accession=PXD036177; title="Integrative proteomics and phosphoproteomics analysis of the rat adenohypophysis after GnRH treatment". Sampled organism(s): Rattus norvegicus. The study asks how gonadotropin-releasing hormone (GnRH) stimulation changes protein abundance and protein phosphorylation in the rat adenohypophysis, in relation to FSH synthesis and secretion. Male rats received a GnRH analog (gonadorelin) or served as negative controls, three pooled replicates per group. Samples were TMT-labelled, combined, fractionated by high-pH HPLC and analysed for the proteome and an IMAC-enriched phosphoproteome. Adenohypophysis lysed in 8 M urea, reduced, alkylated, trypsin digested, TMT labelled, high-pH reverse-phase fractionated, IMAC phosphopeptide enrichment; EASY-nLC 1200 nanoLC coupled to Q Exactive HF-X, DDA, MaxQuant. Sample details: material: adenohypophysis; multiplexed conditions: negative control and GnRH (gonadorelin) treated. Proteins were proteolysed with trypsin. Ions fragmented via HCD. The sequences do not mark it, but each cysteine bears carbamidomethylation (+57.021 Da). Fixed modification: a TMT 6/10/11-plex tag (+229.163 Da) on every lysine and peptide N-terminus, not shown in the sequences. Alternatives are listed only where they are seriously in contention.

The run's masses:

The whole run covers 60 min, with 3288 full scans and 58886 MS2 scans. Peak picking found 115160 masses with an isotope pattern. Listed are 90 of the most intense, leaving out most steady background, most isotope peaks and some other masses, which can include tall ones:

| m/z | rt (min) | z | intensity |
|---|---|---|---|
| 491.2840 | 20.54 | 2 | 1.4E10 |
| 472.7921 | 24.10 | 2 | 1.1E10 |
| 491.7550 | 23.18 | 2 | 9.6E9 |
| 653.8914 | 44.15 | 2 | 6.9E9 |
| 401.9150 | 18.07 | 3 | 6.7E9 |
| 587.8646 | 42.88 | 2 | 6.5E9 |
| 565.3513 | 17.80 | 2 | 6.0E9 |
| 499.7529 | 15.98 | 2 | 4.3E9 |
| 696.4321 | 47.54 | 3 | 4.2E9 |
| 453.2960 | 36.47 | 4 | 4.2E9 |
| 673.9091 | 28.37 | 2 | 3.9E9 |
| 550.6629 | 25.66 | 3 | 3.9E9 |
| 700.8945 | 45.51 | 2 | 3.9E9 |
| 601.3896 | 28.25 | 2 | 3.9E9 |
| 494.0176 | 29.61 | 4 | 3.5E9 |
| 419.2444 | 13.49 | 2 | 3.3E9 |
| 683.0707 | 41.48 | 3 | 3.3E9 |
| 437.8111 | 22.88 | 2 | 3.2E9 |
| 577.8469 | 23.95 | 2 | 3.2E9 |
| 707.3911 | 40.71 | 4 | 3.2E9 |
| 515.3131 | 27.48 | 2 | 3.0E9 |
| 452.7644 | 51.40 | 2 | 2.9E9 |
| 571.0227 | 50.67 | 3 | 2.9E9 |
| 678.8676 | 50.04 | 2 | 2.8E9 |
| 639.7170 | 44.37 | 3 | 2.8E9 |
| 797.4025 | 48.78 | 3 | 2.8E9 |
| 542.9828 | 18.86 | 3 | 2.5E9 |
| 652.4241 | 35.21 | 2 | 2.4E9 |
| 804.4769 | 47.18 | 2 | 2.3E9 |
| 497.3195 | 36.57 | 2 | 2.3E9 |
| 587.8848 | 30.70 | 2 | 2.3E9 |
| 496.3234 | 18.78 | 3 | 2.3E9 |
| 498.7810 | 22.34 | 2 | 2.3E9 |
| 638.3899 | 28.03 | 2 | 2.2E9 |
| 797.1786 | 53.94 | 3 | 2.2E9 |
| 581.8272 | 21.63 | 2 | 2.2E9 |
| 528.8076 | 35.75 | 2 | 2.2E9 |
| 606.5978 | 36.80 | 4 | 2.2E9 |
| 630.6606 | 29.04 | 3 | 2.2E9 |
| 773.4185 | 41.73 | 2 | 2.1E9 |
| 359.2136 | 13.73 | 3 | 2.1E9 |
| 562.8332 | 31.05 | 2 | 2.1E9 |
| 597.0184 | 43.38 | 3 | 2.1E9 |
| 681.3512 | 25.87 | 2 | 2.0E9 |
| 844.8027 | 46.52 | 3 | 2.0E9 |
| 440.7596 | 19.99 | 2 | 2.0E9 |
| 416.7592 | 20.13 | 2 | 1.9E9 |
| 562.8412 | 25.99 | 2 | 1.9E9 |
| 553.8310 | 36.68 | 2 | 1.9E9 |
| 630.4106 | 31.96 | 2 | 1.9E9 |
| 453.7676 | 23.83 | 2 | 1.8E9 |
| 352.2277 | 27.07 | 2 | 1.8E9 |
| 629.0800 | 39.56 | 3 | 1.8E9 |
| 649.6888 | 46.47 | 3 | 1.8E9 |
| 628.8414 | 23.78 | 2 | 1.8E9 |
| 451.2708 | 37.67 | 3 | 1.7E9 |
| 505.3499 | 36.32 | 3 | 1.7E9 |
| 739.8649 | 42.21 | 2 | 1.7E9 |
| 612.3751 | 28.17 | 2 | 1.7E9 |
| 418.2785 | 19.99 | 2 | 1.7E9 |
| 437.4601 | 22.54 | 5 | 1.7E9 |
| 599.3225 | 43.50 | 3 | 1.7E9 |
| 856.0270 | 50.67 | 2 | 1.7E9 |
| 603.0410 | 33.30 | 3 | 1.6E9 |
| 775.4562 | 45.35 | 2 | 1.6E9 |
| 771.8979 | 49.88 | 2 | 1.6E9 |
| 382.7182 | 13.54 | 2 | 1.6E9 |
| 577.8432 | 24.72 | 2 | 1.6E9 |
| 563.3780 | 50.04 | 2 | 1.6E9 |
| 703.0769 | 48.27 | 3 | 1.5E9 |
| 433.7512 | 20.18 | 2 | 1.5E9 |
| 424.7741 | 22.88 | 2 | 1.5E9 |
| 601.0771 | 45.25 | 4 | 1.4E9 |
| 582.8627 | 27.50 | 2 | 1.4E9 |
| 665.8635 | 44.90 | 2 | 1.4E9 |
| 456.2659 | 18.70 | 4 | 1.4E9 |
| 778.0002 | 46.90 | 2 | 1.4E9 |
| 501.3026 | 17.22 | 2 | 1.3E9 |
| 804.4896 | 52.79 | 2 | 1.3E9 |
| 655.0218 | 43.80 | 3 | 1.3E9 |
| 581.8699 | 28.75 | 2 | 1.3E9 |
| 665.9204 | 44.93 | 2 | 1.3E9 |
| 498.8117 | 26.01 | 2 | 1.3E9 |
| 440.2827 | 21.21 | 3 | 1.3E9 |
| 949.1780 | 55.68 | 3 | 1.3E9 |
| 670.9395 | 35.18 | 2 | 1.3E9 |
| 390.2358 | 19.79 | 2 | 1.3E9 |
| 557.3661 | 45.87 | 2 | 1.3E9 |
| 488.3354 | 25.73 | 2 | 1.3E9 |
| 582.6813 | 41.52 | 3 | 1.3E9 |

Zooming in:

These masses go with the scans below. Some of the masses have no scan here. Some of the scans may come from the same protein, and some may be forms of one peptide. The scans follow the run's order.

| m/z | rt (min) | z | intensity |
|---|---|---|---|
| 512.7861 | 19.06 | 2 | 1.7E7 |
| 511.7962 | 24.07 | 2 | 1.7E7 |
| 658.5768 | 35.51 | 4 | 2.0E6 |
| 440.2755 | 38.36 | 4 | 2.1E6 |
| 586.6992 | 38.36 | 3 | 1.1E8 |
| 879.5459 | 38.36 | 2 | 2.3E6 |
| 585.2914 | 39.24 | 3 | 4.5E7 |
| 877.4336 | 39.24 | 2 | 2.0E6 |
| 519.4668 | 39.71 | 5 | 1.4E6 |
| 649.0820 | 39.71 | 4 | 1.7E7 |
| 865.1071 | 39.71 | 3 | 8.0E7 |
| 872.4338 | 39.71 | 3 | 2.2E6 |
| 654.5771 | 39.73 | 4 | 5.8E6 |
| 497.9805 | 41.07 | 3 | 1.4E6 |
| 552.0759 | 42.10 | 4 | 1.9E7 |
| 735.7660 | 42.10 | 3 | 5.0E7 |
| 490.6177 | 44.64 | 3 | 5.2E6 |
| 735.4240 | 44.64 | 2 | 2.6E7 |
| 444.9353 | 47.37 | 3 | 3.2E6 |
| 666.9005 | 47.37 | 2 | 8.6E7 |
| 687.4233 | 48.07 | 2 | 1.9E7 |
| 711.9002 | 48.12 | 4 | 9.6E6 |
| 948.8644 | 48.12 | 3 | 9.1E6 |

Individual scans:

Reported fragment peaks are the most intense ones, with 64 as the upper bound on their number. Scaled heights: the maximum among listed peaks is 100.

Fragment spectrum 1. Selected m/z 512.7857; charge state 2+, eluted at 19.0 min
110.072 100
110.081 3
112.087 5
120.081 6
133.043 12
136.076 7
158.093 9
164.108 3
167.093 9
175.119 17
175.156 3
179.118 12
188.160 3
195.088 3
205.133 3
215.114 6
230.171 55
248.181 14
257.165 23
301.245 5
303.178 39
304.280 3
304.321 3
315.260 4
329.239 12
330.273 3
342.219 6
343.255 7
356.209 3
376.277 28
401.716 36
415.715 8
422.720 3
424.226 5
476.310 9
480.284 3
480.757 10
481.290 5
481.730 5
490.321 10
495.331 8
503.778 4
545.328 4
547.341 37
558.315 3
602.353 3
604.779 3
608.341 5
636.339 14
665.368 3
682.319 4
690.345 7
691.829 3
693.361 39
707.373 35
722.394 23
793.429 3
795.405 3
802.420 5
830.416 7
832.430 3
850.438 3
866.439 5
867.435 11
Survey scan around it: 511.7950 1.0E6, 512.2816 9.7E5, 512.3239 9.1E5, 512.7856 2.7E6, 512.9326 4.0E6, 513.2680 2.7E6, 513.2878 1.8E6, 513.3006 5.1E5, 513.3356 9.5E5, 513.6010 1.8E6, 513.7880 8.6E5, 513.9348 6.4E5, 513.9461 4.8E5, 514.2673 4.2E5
Interpreted peaks: 230.171 [cleaved tag], 303.178 [y3], 722.394 [b4], 175.119 [y1], 158.093 [y1-17], 136.076 [Imm-Y], 343.255 [b1], 215.114 [y2-17], 112.087 [Imm-R-17], 315.260 [a1], 503.778 [parent-18(2+)], 682.319 [y6], 793.429 [b5]
First choice: IYTDAGR - good, 90%
Apparently also in the isolation window: VFCGHCGNK (3+), giving 376.277 [y1], 476.310 [b2], 490.321 [y2], 547.341 [y3], 636.339 [b3], 693.361 [b4], 707.373 [y4], 830.416 [b5]

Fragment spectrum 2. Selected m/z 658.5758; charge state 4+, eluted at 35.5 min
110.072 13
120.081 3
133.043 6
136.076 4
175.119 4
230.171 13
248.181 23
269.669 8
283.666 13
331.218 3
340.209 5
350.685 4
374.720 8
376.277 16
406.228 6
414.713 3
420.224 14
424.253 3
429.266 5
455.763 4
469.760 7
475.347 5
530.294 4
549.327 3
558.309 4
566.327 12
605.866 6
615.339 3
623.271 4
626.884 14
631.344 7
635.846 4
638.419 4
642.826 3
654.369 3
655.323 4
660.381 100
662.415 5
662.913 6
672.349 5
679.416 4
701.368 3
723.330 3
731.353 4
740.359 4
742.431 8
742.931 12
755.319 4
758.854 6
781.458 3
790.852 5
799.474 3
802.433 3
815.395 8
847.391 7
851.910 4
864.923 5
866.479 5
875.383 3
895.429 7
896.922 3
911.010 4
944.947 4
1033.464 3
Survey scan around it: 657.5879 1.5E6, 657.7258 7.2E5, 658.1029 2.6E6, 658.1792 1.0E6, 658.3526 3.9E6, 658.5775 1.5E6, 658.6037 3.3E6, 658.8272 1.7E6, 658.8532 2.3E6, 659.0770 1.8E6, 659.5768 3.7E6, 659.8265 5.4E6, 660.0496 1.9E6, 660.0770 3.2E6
Interpreted peaks: 376.277 [y1], 420.224 [b5(2+)], 110.072 [Imm-H], 230.171 [cleaved tag], 283.666 [b3(2+)], 566.327 [b3], 815.395 [y12-64(2+)], 469.760 [b6(2+)], 847.391 [y12(2+)], 758.854 [y11-64(2+)], 133.043 [Imm-C(cam)], 429.266 [b2], 340.209 [b4(2+)], 790.852 [y11(2+)], 864.923 [y13-64(2+)], 475.347 [y2], 755.319 [y10(2+)], 136.076 [Imm-Y], 679.416 [b4], 638.419 [y3], 723.330 [y10-64(2+)], 896.922 [y13(2+)], 875.383 [b13(2+)]
First choice: QAHLCVLASNCDEPM[Oxidation]YVK and a sodium ion in place of a proton (+21.982 Da), position not fixed by the fragments - fair, 80% or QAHLCVLASNCDEP[Oxidation]MYVK with a sodium ion in place of a proton (+21.982 Da) (unlocalised) - speculative, 10%

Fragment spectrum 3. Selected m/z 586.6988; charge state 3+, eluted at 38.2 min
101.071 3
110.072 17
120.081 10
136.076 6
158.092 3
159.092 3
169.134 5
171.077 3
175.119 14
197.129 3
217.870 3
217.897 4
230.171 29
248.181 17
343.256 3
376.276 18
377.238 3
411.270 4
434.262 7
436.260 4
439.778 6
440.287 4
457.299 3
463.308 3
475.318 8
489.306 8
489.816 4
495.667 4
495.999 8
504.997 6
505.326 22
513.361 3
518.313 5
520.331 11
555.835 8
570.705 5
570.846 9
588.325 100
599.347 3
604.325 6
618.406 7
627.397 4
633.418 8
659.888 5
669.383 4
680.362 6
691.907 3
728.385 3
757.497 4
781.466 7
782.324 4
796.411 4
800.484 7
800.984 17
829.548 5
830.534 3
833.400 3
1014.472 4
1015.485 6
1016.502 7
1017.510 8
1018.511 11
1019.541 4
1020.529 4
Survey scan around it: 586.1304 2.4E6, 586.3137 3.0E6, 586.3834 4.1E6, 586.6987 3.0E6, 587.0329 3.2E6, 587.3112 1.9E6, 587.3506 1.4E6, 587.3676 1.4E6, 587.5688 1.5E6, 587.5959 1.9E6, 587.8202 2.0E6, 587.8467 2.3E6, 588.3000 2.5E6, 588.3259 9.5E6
Interpreted peaks: 230.171 [cleaved tag], 505.326 [y2], 376.276 [y1], 120.081 [Imm-F], 570.846 [b6(2+)], 489.306 [b5(2+)], 781.466 [y4], 618.406 [y3], 136.076 [Imm-Y], 439.778 [b4(2+)], 627.397 [b7(2+)], 411.270 [b3(2+)], 691.907 [b8(2+)]
First choice: KFSGVYLEK - firm, 99%

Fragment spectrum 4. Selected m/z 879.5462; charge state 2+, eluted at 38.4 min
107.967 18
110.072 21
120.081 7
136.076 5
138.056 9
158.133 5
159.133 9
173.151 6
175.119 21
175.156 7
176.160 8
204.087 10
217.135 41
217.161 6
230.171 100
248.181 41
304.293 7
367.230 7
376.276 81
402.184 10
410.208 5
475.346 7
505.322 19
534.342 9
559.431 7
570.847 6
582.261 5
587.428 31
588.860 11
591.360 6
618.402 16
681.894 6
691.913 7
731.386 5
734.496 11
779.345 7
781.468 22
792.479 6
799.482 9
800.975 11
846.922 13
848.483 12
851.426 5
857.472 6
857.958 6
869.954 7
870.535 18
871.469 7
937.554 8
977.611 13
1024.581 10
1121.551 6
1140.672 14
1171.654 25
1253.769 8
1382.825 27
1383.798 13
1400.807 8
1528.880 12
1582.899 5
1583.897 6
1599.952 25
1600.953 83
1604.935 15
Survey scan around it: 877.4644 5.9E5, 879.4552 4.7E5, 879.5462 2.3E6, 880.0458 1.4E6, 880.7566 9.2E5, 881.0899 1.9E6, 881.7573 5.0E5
Same neutral mass as scan 3, at another charge and at about the same time. Shared peaks include that scan's b6(2+), b8(2+), y1, y2, y3 and y4.
Interpreted peaks: 230.171 [cleaved tag], 376.276 [y1], 587.428 [b1], 1382.825 [b8], 1171.654 [y8], 781.468 [y4], 505.322 [y2], 870.535 [parent-18(2+)], 618.402 [y3], 1140.672 [b6], 977.611 [b5], 734.496 [b2], 1024.581 [y7], 937.554 [y6], 1253.769 [b7], 691.913 [b8(2+)], 559.431 [a1], 120.081 [Imm-F], 570.847 [b6(2+)], 136.076 [Imm-Y]
First choice: KFSGVYLEK - firm, 99%

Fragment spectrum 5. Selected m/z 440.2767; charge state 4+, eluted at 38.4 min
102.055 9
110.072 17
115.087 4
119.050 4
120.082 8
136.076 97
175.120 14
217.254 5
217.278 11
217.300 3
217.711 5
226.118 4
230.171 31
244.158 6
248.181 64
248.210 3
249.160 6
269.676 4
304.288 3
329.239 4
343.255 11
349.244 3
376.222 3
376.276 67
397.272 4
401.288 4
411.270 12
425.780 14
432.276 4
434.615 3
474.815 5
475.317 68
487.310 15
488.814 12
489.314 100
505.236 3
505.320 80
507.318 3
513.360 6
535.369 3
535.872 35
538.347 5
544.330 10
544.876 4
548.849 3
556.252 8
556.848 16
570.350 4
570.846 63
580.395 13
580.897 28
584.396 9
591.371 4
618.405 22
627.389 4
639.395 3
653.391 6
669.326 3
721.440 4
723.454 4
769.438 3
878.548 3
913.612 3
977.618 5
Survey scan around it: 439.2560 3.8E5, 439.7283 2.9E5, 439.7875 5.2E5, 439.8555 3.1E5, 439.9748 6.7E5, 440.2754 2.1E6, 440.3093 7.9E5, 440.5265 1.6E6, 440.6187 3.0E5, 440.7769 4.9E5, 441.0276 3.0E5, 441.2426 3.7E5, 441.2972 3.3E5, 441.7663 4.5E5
Same neutral mass as scan 4, at another charge and at about the same time. The peaks in common include that scan's b5, b6(2+), y1, y2 and y3.
Interpreted peaks: 489.314 [b5(2+)], 136.076 [Imm-Y], 505.320 [y2], 376.276 [y1], 570.846 [b6(2+)], 230.171 [cleaved tag], 618.405 [y3], 487.310 [y2-18], 411.270 [b3(2+)], 102.055 [Imm-E], 120.082 [Imm-F], 244.158 [y2-18(2+)], 977.618 [b5], 627.389 [b7(2+)], 376.222 [internal-VYL], 878.548 [b4]
First choice: KFSGVYLEK - firm, 99%
Apparently also in the isolation window: LLGAPTHILR (3+), giving 175.120 [y1], 401.288 [y3], 513.360 [b3], 538.347 [y4], 584.396 [b4], 639.395 [y5]

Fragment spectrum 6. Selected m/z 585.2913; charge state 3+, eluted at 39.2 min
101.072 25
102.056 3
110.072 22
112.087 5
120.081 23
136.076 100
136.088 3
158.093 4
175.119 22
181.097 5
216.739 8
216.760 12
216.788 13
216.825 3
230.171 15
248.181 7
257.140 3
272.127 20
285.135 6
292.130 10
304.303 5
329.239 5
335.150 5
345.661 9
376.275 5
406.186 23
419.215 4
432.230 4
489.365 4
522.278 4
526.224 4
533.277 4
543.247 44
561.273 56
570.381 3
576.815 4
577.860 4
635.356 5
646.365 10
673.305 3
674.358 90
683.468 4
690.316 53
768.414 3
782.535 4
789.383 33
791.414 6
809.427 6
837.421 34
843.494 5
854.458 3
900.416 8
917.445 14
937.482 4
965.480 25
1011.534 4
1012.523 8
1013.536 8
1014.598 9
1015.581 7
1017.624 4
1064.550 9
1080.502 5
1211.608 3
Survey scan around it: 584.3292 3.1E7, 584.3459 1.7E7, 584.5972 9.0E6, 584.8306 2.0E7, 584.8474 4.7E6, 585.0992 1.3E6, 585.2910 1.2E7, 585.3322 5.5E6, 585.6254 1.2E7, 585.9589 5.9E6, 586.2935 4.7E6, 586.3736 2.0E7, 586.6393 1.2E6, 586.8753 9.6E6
Interpreted peaks: 136.076 [Imm-Y], 674.358 [b4], 561.273 [b3], 690.316 [y5], 543.247 [y4], 837.421 [b5], 789.383 [y6], 101.072 [Imm-Q], 965.480 [b6], 406.186 [y3], 120.081 [Imm-F], 175.119 [y1], 110.072 [Imm-H], 272.127 [y4(2+)], 230.171 [cleaved tag], 917.445 [y7], 646.365 [a4], 292.130 [internal-YQ], 345.661 [y5(2+)], 1064.550 [b7], 900.416 [y7-17], 809.427 [a5], 285.135 [internal-FH], 335.150 [y2], 112.087 [Imm-R-17], 1080.502 [y8], 937.482 [a6], 533.277 [a3], 526.224 [y4-17], 432.230 [b2], 158.093 [y1-17], 102.056 [Imm-E], 1211.608 [b8], 257.140 [internal-FH-28]
First choice: DSELYQVFHACR - firm, 99%

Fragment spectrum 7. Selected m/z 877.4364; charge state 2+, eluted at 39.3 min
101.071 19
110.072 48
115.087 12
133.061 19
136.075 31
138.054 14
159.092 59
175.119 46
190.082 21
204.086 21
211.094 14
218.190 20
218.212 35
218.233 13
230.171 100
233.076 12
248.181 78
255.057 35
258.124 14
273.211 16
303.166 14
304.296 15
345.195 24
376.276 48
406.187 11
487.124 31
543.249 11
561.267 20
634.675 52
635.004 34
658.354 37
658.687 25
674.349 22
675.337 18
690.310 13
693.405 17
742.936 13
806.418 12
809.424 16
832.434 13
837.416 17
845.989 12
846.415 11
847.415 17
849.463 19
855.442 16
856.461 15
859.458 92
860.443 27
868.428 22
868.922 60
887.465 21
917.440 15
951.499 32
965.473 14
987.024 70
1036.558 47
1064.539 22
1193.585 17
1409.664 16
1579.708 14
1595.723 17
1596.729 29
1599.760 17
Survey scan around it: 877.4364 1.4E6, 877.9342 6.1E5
The same neutral mass as scan 6, at another charge and at about the same time. The peaks in common include that scan's b5, b6, b7, y1, y3, y4, y5 and y7.
Interpreted peaks: 230.171 [cleaved tag], 868.922 [parent-17(2+)], 110.072 [Imm-H], 175.119 [y1], 136.075 [Imm-Y], 345.195 [b1], 1064.539 [b7], 674.349 [b4], 868.428 [parent-18(2+)], 561.267 [b3], 101.071 [Imm-Q], 837.416 [b5], 1193.585 [y9], 1409.664 [y11], 809.424 [a5], 917.440 [y7], 965.473 [b6], 690.310 [y5], 543.249 [y4], 406.187 [y3]
First choice: DSELYQVFHACR - firm, 99%

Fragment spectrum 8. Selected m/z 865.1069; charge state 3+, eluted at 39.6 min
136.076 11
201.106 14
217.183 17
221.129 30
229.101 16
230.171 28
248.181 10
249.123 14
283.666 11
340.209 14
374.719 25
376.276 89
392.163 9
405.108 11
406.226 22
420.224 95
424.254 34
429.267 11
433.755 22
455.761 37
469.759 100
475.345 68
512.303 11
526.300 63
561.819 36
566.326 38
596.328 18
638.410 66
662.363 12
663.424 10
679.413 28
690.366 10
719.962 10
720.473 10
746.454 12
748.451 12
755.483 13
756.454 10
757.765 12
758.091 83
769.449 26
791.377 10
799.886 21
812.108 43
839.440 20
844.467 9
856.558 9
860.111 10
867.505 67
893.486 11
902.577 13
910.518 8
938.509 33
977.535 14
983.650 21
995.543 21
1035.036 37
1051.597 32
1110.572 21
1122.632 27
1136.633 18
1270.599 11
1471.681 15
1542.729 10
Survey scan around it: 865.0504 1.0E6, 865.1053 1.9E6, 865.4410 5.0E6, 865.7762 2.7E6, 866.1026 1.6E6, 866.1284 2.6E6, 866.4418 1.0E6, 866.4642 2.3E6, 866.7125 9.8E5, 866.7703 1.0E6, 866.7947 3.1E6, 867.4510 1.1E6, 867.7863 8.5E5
Interpreted peaks: 469.759 [b6(2+)], 420.224 [b5(2+)], 376.276 [y1], 475.345 [y2], 638.410 [y3], 526.300 [b7(2+)], 566.326 [b3], 561.819 [b8(2+)], 938.509 [b6], 1051.597 [b7], 679.413 [b4], 230.171 [cleaved tag], 1122.632 [b8], 769.449 [y4], 433.755 [y5(2+)], 995.543 [y6], 799.886 [b12(2+)], 1110.572 [y7], 839.440 [b5], 596.328 [b9-18(2+)], 229.101 [internal-PM], 1471.681 [y10], 977.535 [y6-18], 201.106 [internal-PM-28], 340.209 [b4(2+)], 662.363 [b10(2+)], 405.108 [internal-CDE], 429.267 [b2], 283.666 [b3(2+)], 1270.599 [y8], 136.076 [Imm-Y], 791.377 [b12-17(2+)], 1542.729 [y11], 392.163 [internal-PMY], 910.518 [a6]
First choice: QAHLCVLASNCDEPMYVK - firm, 98%

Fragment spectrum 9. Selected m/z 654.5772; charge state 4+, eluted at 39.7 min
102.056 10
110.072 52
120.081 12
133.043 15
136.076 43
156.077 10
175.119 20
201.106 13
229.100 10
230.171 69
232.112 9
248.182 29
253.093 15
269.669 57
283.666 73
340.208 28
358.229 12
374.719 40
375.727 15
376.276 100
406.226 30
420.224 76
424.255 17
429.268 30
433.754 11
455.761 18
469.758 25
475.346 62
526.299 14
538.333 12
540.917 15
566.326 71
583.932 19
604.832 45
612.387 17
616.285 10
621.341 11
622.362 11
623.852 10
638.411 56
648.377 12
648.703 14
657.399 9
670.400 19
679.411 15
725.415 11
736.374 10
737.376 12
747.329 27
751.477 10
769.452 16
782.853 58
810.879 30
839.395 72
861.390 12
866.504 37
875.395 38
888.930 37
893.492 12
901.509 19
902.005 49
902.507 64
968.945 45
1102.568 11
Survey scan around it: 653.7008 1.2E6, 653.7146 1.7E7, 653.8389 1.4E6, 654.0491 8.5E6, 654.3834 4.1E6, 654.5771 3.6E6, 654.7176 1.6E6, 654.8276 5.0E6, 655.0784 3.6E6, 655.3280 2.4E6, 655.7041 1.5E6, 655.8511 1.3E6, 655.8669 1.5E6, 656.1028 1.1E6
Relative to scan 8, the neutral mass is about 21.98 Da heavier. Shared peaks include that scan's b5(2+), b6(2+), b7(2+), y1, y2, y3, y4 and y5(2+). Moved by the same mass, divided by the ion's charge: that scan's b12(2+) to 810.879.
Interpreted peaks: 376.276 [y1], 420.224 [b5(2+)], 283.666 [b3(2+)], 839.395 [y12(2+)], 566.326 [b3], 230.171 [cleaved tag], 475.346 [y2], 782.853 [y11(2+)], 638.411 [y3], 110.072 [Imm-H], 968.945 [y14(2+)], 136.076 [Imm-Y], 875.395 [b13(2+)], 888.930 [y13(2+)], 866.504 [y5], 429.268 [b2], 810.879 [b12(2+)], 340.208 [b4(2+)], 747.329 [y10(2+)], 469.758 [b6(2+)], 769.452 [y4], 679.411 [b4], 133.043 [Imm-C(cam)], 526.299 [b7(2+)], 201.106 [internal-PM-28], 358.229 [b1], 538.333 [a3], 433.754 [y5(2+)], 102.056 [Imm-E], 229.100 [internal-PM]
First choice: QAHLCVLASNCDEPMYVK with a sodium ion in place of a proton (+21.982 Da); the site is not settled - good, 90%

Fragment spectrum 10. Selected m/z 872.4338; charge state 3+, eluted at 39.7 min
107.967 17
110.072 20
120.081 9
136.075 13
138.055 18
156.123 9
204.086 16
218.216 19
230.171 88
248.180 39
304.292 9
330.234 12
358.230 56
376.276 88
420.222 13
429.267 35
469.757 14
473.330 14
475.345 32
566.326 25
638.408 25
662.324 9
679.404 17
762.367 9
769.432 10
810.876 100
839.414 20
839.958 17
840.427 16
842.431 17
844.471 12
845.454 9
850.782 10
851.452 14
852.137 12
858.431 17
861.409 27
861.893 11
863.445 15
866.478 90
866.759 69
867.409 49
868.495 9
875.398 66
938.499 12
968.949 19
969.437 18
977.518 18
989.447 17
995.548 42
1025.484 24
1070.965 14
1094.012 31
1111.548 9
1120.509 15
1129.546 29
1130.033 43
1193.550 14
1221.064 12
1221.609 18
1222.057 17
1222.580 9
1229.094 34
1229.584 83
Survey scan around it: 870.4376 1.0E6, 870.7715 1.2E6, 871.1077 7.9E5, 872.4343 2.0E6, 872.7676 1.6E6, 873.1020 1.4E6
The same neutral mass as scan 9, at another charge and at about the same time. Recurring here: that scan's b5(2+), b6(2+), b12(2+), b13(2+), y1, y2, y3 and y14(2+).
Interpreted peaks: 810.876 [b12(2+)], 376.276 [y1], 230.171 [cleaved tag], 866.759 [parent-17(3+)], 875.398 [b13(2+)], 358.230 [b1], 995.548 [y6], 429.267 [b2], 475.345 [y2], 1094.012 [y16(2+)], 1129.546 [y17(2+)], 638.408 [y3], 566.326 [b3], 1025.484 [y15(2+)], 110.072 [Imm-H], 968.949 [y14(2+)], 679.404 [b4], 989.447 [b15(2+)], 1120.509 [b17(2+)], 1070.965 [b16(2+)], 469.757 [b6(2+)], 420.222 [b5(2+)], 136.075 [Imm-Y], 938.499 [b6], 330.234 [a1]
First choice: QAHLCVLASNCDEPMYVK plus a sodium ion in place of a proton (+21.982 Da), site not determined - good, 90%

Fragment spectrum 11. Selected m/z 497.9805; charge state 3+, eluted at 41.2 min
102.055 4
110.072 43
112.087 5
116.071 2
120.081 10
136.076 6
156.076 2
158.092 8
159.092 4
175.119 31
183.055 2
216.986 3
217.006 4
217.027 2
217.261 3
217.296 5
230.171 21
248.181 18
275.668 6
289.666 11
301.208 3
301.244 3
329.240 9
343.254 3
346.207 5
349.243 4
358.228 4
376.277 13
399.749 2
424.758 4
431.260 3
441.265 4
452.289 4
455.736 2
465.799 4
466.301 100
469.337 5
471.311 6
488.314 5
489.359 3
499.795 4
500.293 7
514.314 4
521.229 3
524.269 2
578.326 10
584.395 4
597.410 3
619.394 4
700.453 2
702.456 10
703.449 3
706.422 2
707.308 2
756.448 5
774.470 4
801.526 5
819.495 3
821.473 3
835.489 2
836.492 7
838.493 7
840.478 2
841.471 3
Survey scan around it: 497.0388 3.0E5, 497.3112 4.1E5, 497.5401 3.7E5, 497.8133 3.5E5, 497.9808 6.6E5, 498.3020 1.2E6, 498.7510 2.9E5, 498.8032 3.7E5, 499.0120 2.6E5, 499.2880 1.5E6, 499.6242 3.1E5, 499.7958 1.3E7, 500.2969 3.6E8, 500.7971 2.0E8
Interpreted peaks: 110.072 [Imm-H], 175.119 [y1], 230.171 [cleaved tag], 289.666 [b4(2+)], 702.456 [y6], 578.326 [b4], 158.092 [y1-17], 488.314 [y4], 801.526 [y7], 346.207 [b5(2+)], 112.087 [Imm-R-17], 441.265 [b3], 301.208 [y5(2+)]
First choice: PGGHLVTLVTLR - firm, 99%

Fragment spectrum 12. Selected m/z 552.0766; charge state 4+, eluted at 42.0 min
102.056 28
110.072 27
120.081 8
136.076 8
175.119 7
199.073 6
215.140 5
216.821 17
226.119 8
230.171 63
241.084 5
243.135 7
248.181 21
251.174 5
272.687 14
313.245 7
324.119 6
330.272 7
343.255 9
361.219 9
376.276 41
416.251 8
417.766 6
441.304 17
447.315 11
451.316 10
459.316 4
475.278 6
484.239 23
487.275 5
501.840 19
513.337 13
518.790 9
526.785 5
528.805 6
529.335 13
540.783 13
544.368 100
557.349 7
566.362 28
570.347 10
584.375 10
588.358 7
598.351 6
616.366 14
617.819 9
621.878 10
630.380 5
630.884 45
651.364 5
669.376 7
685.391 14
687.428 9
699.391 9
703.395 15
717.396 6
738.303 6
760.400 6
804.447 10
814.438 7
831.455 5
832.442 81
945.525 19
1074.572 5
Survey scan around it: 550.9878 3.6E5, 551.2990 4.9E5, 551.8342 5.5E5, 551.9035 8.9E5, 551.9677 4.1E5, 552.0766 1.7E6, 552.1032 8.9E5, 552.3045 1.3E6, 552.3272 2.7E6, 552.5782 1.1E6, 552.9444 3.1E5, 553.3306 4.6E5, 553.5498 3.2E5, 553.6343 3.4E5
Interpreted peaks: 544.368 [y3], 832.442 [b5], 230.171 [cleaved tag], 630.884 [y7(2+)], 376.276 [y1], 566.362 [y6(2+)], 102.056 [Imm-E], 501.840 [y5(2+)], 945.525 [b6], 441.304 [internal-TK-18], 703.395 [b4], 616.366 [b3], 272.687 [y3(2+)], 685.391 [b4-18], 529.335 [b2], 447.315 [y2], 451.316 [y4(2+)], 804.447 [a5], 570.347 [internal-ETK-18], 621.878 [y7-18(2+)], 687.428 [y8(2+)], 416.251 [b1], 243.135 [internal-EI], 588.358 [internal-ETK], 814.438 [b5-18], 598.351 [b3-18], 717.396 [internal-EETK], 831.455 [b10(2+)], 1074.572 [b7], 215.140 [internal-EI-28], 459.316 [internal-TK]
First choice: WLSSEIEETKPAK - firm, 99%

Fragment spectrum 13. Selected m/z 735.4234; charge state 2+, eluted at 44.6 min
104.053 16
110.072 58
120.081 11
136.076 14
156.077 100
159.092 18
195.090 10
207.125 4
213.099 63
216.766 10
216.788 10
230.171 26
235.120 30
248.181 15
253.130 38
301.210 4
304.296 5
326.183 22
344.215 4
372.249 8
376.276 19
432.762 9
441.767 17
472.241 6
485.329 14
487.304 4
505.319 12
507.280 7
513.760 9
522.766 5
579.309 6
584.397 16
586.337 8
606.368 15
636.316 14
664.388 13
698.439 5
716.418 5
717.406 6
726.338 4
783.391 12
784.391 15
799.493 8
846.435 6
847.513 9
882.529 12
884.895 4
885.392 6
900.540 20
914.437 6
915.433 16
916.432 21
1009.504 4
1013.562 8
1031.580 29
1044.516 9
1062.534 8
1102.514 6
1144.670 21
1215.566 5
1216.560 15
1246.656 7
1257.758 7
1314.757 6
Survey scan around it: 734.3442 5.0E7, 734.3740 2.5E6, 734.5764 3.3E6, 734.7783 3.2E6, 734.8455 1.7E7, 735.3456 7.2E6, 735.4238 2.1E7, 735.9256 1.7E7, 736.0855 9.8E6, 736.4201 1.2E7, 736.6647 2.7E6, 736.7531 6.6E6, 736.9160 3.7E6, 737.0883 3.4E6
Interpreted peaks: 156.077 [y1], 213.099 [y2], 110.072 [Imm-H], 1031.580 [b9], 230.171 [cleaved tag], 326.183 [y3], 1144.670 [b10], 900.540 [b8], 104.053 [Imm-M], 584.397 [b4], 485.329 [b3], 882.529 [b8-18], 195.090 [y2-18], 1013.562 [b9-18], 799.493 [b7], 372.249 [b2], 1257.758 [b11], 1314.757 [b12], 698.439 [b6], 301.210 [b1]
First choice: AALVGGTTMIIGH - firm, 99%

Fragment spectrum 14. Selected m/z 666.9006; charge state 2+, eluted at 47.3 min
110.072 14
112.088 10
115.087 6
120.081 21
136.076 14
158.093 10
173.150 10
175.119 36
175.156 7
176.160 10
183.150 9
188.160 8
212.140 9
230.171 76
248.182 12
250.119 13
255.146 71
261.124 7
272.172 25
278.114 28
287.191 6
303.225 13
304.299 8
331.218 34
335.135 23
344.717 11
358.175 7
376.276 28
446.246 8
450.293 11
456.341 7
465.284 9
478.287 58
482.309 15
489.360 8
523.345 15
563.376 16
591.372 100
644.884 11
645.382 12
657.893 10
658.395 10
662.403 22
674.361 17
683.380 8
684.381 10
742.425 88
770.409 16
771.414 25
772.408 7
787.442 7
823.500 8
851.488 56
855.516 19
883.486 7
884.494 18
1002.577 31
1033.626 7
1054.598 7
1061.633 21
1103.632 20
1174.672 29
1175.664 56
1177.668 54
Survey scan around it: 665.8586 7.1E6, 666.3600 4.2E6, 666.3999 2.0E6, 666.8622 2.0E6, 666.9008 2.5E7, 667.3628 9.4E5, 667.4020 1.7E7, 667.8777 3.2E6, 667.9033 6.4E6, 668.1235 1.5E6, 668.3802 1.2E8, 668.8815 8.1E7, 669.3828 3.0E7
Interpreted peaks: 591.372 [b3], 742.425 [y6], 230.171 [cleaved tag], 255.146 [y2-17], 478.287 [b2], 851.488 [b5], 175.119 [y1], 331.218 [b1], 1002.577 [y8], 272.172 [y2], 120.081 [Imm-F], 1061.633 [b7], 855.516 [y7], 563.376 [a3], 482.309 [y4], 136.076 [Imm-Y], 303.225 [a1], 450.293 [a2], 658.395 [parent-18(2+)+i], 112.088 [Imm-R-17], 158.093 [y1-17], 657.893 [parent-18(2+)], 465.284 [y4-17], 1033.626 [a7], 261.124 [internal-PY], 358.175 [internal-PYP]
First choice: TFIPYPLPR - firm, 99%

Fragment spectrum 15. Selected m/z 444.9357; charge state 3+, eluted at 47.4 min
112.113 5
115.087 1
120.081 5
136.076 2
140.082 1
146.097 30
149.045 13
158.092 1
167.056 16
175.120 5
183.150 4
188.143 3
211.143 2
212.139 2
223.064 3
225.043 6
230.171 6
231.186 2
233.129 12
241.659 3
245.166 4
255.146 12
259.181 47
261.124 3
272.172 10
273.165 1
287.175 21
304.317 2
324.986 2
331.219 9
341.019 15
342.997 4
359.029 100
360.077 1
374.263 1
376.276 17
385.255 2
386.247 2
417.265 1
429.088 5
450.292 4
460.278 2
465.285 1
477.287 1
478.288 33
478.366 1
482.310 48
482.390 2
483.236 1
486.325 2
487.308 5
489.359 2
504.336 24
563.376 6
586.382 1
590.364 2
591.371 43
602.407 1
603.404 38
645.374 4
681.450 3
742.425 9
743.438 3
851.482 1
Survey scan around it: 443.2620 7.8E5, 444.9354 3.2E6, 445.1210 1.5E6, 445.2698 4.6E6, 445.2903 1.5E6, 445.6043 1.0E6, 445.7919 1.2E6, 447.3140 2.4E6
Same neutral mass as scan 14, in a different charge state and at about the same time. Shared peaks include scan 14's b1, b2, b3, b5, y1, y2, y4 and y6.
Interpreted peaks: 482.310 [y4], 591.371 [b3], 478.288 [b2], 255.146 [y2-17], 272.172 [y2], 742.425 [y6], 331.219 [b1], 563.376 [a3], 230.171 [cleaved tag], 120.081 [Imm-F], 175.120 [y1], 645.374 [y5], 450.292 [a2], 241.659 [y4(2+)], 385.255 [y3], 136.076 [Imm-Y], 460.278 [b2-18], 465.285 [y4-17], 851.482 [b5], 158.092 [y1-17]
First choice: TFIPYPLPR - firm, 99%

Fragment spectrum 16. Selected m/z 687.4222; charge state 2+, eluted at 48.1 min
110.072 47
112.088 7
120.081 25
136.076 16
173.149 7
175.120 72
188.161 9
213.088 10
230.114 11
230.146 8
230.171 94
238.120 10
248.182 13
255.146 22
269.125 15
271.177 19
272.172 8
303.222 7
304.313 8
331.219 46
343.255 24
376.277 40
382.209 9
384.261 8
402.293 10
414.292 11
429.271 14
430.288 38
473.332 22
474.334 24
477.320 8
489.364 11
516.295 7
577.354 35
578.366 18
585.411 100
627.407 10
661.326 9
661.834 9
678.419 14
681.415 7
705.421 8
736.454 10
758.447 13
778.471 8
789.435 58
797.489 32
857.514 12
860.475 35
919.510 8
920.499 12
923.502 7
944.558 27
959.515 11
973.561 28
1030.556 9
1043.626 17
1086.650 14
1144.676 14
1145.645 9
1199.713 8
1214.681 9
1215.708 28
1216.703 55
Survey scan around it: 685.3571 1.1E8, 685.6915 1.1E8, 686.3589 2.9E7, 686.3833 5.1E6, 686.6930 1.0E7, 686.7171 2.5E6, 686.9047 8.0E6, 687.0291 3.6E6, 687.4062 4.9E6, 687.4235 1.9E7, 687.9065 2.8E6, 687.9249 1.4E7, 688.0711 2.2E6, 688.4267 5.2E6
Interpreted peaks: 585.411 [y5], 230.171 [cleaved tag], 175.120 [y1], 789.435 [b5], 331.219 [b1], 430.288 [b2], 577.354 [b3], 860.475 [b6], 797.489 [y7], 973.561 [b7], 944.558 [y8], 120.081 [Imm-F], 271.177 [y2-17], 1043.626 [y9], 1086.650 [b8], 678.419 [parent-18(2+)], 213.088 [internal-PD], 402.293 [a2], 384.261 [y3-17], 303.222 [a1], 112.088 [Imm-R-17]
First choice: TVFPDAIIIR - firm, 99%

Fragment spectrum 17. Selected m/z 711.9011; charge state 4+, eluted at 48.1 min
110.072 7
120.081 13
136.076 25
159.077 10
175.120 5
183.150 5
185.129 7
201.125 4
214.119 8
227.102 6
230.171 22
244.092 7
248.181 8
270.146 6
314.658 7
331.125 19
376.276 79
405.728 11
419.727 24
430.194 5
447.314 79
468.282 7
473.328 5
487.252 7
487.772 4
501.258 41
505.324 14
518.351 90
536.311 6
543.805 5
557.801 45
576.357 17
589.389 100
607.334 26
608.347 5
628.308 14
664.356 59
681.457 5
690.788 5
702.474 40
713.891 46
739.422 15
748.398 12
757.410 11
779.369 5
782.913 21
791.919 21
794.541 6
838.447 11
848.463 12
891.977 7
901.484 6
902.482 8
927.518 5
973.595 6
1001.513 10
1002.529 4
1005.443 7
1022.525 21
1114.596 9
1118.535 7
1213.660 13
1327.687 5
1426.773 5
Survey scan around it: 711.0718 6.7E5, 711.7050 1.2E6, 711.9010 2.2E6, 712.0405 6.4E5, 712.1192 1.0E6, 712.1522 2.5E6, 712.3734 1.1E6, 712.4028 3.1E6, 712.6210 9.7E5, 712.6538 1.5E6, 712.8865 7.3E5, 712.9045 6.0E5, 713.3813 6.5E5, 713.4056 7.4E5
Interpreted peaks: 589.389 [y4], 518.351 [y3], 376.276 [y1], 447.314 [y2], 664.356 [b9(2+)], 713.891 [b10(2+)], 557.801 [b7(2+)], 501.258 [b6(2+)], 702.474 [y5], 607.334 [b8(2+)], 136.076 [Imm-Y], 419.727 [b5(2+)], 230.171 [cleaved tag], 791.919 [b12-18(2+)], 1022.525 [b17(2+)], 331.125 [internal-SAGD], 628.308 [b3], 1213.660 [b8], 748.398 [b11-18(2+)], 848.463 [b13-18(2+)], 757.410 [b11(2+)], 838.447 [b5], 1001.513 [b6], 159.077 [internal-SA], 1114.596 [b7], 214.119 [internal-VN], 314.658 [b3(2+)], 468.282 [b2], 891.977 [b14-18(2+)], 110.072 [Imm-H], 185.129 [internal-IA], 244.092 [internal-AGD], 973.595 [y8], 1426.773 [b10], 201.125 [internal-SI]
First choice: THCPIYLVNVSSISAGDVIAAAK - firm, 99%

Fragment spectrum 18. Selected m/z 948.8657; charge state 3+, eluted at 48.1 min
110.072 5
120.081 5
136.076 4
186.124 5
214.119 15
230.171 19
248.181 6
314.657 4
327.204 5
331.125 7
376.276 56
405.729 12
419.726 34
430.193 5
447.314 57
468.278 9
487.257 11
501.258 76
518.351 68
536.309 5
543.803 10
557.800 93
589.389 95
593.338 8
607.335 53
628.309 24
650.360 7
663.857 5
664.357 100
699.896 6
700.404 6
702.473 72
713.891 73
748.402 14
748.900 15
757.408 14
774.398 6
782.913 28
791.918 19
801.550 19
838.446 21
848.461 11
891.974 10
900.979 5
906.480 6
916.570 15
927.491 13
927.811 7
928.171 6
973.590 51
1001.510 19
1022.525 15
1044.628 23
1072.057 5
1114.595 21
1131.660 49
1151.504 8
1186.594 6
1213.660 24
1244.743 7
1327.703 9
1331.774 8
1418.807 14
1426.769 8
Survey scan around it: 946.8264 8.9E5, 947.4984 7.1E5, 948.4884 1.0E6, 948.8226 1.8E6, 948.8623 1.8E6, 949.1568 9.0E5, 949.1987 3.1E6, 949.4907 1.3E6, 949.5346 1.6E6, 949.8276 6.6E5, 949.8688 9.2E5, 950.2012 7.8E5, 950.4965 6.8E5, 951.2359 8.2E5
Same neutral mass as scan 17, at another charge and at about the same time. Recurring here: scan 17's b11(2+), b17(2+), y1, y2, y3, y4, y5 and y8.
Interpreted peaks: 664.357 [b9(2+)], 589.389 [y4], 557.800 [b7(2+)], 501.258 [b6(2+)], 713.891 [b10(2+)], 702.473 [y5], 518.351 [y3], 447.314 [y2], 376.276 [y1], 607.335 [b8(2+)], 973.590 [y8], 1131.660 [y10], 419.726 [b5(2+)], 628.309 [b3], 1213.660 [b8], 1044.628 [y9], 838.446 [b5], 1114.595 [b7], 791.918 [b12-18(2+)], 1001.510 [b6], 230.171 [cleaved tag], 1022.525 [b17(2+)], 748.900 [b11-17(2+)], 916.570 [y7], 214.119 [internal-VN], 1418.807 [y13], 757.408 [b11(2+)], 748.402 [b11-18(2+)], 927.491 [b15-18(2+)], 848.461 [b13-18(2+)], 891.974 [b14-18(2+)], 1327.703 [b9], 468.278 [b2], 1426.769 [b10], 1331.774 [y12], 331.125 [internal-SAGD], 1244.743 [y11], 700.404 [internal-PIYLVN], 900.979 [b14(2+)], 186.124 [internal-VN-28], 110.072 [Imm-H], 1072.057 [b18(2+)], 327.204 [internal-LVN], 136.076 [Imm-Y], 314.657 [b3(2+)]
First choice: THCPIYLVNVSSISAGDVIAAAK - firm, 99%

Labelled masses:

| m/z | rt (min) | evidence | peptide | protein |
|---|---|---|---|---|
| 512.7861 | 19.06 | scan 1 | IYTDAGR | Polr2b |
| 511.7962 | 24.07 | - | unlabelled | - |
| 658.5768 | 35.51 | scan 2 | QAHLCVLASNCDEPM[Oxidation]YVK + a sodium ion in place of a proton (+21.982 Da) (site open) (site uncertain) | Rps12 |
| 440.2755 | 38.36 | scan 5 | KFSGVYLEK | Inmt |
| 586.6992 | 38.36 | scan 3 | KFSGVYLEK | Inmt |
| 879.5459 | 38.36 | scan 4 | KFSGVYLEK | Inmt |
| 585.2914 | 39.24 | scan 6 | DSELYQVFHACR | Dpysl5 |
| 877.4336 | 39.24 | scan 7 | DSELYQVFHACR | Dpysl5 |
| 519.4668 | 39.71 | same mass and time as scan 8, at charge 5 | QAHLCVLASNCDEPMYVK | Rps12 |
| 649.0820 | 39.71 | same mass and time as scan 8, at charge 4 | QAHLCVLASNCDEPMYVK | Rps12 |
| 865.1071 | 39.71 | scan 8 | QAHLCVLASNCDEPMYVK | Rps12 |
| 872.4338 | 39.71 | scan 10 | QAHLCVLASNCDEPMYVK + a sodium ion in place of a proton (+21.982 Da) (site open) | Rps12 |
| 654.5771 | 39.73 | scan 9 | QAHLCVLASNCDEPMYVK plus a sodium ion in place of a proton (+21.982 Da), site not determined | Rps12 |
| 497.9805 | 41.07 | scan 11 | PGGHLVTLVTLR | Inmt |
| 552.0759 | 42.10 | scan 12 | WLSSEIEETKPAK | Ndufa9 |
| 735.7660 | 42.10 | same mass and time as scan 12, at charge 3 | WLSSEIEETKPAK | Ndufa9 |
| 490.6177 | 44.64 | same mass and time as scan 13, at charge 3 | AALVGGTTMIIGH | Dpysl5 |
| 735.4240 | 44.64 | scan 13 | AALVGGTTMIIGH | Dpysl5 |
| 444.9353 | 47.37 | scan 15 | TFIPYPLPR | Ndufa9 |
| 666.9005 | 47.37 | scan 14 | TFIPYPLPR | Ndufa9 |
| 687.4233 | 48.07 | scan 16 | TVFPDAIIIR | Ndufa9 |
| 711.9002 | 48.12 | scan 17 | THCPIYLVNVSSISAGDVIAAAK | Dpysl5 |
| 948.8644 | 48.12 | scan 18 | THCPIYLVNVSSISAGDVIAAAK | Dpysl5 |

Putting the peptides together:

- Scans 3, 4, 5 and 11: 2 peptides of Similar to indolethylamine N-methyltransferase, isoform CRA_a (Inmt, A6K0X3). These scans cover residues 190-201 and 211-219 of its 264 residues.
- Scans 6, 7, 13, 17 and 18: 3 peptides of Dihydropyrimidinase-related protein 5 (Dpysl5, Q9JHU0). These scans cover residues 88-100, 171-182 and 239-261 of its 564 residues.
- Scans 12, 14, 15 and 16: 3 peptides of NADH dehydrogenase [ubiquinone] 1 alpha subcomplex subunit 9, mitochondrial (Ndufa9, Q5BK63). These scans cover residues 193-202, 287-295 and 361-373 of its 377 residues.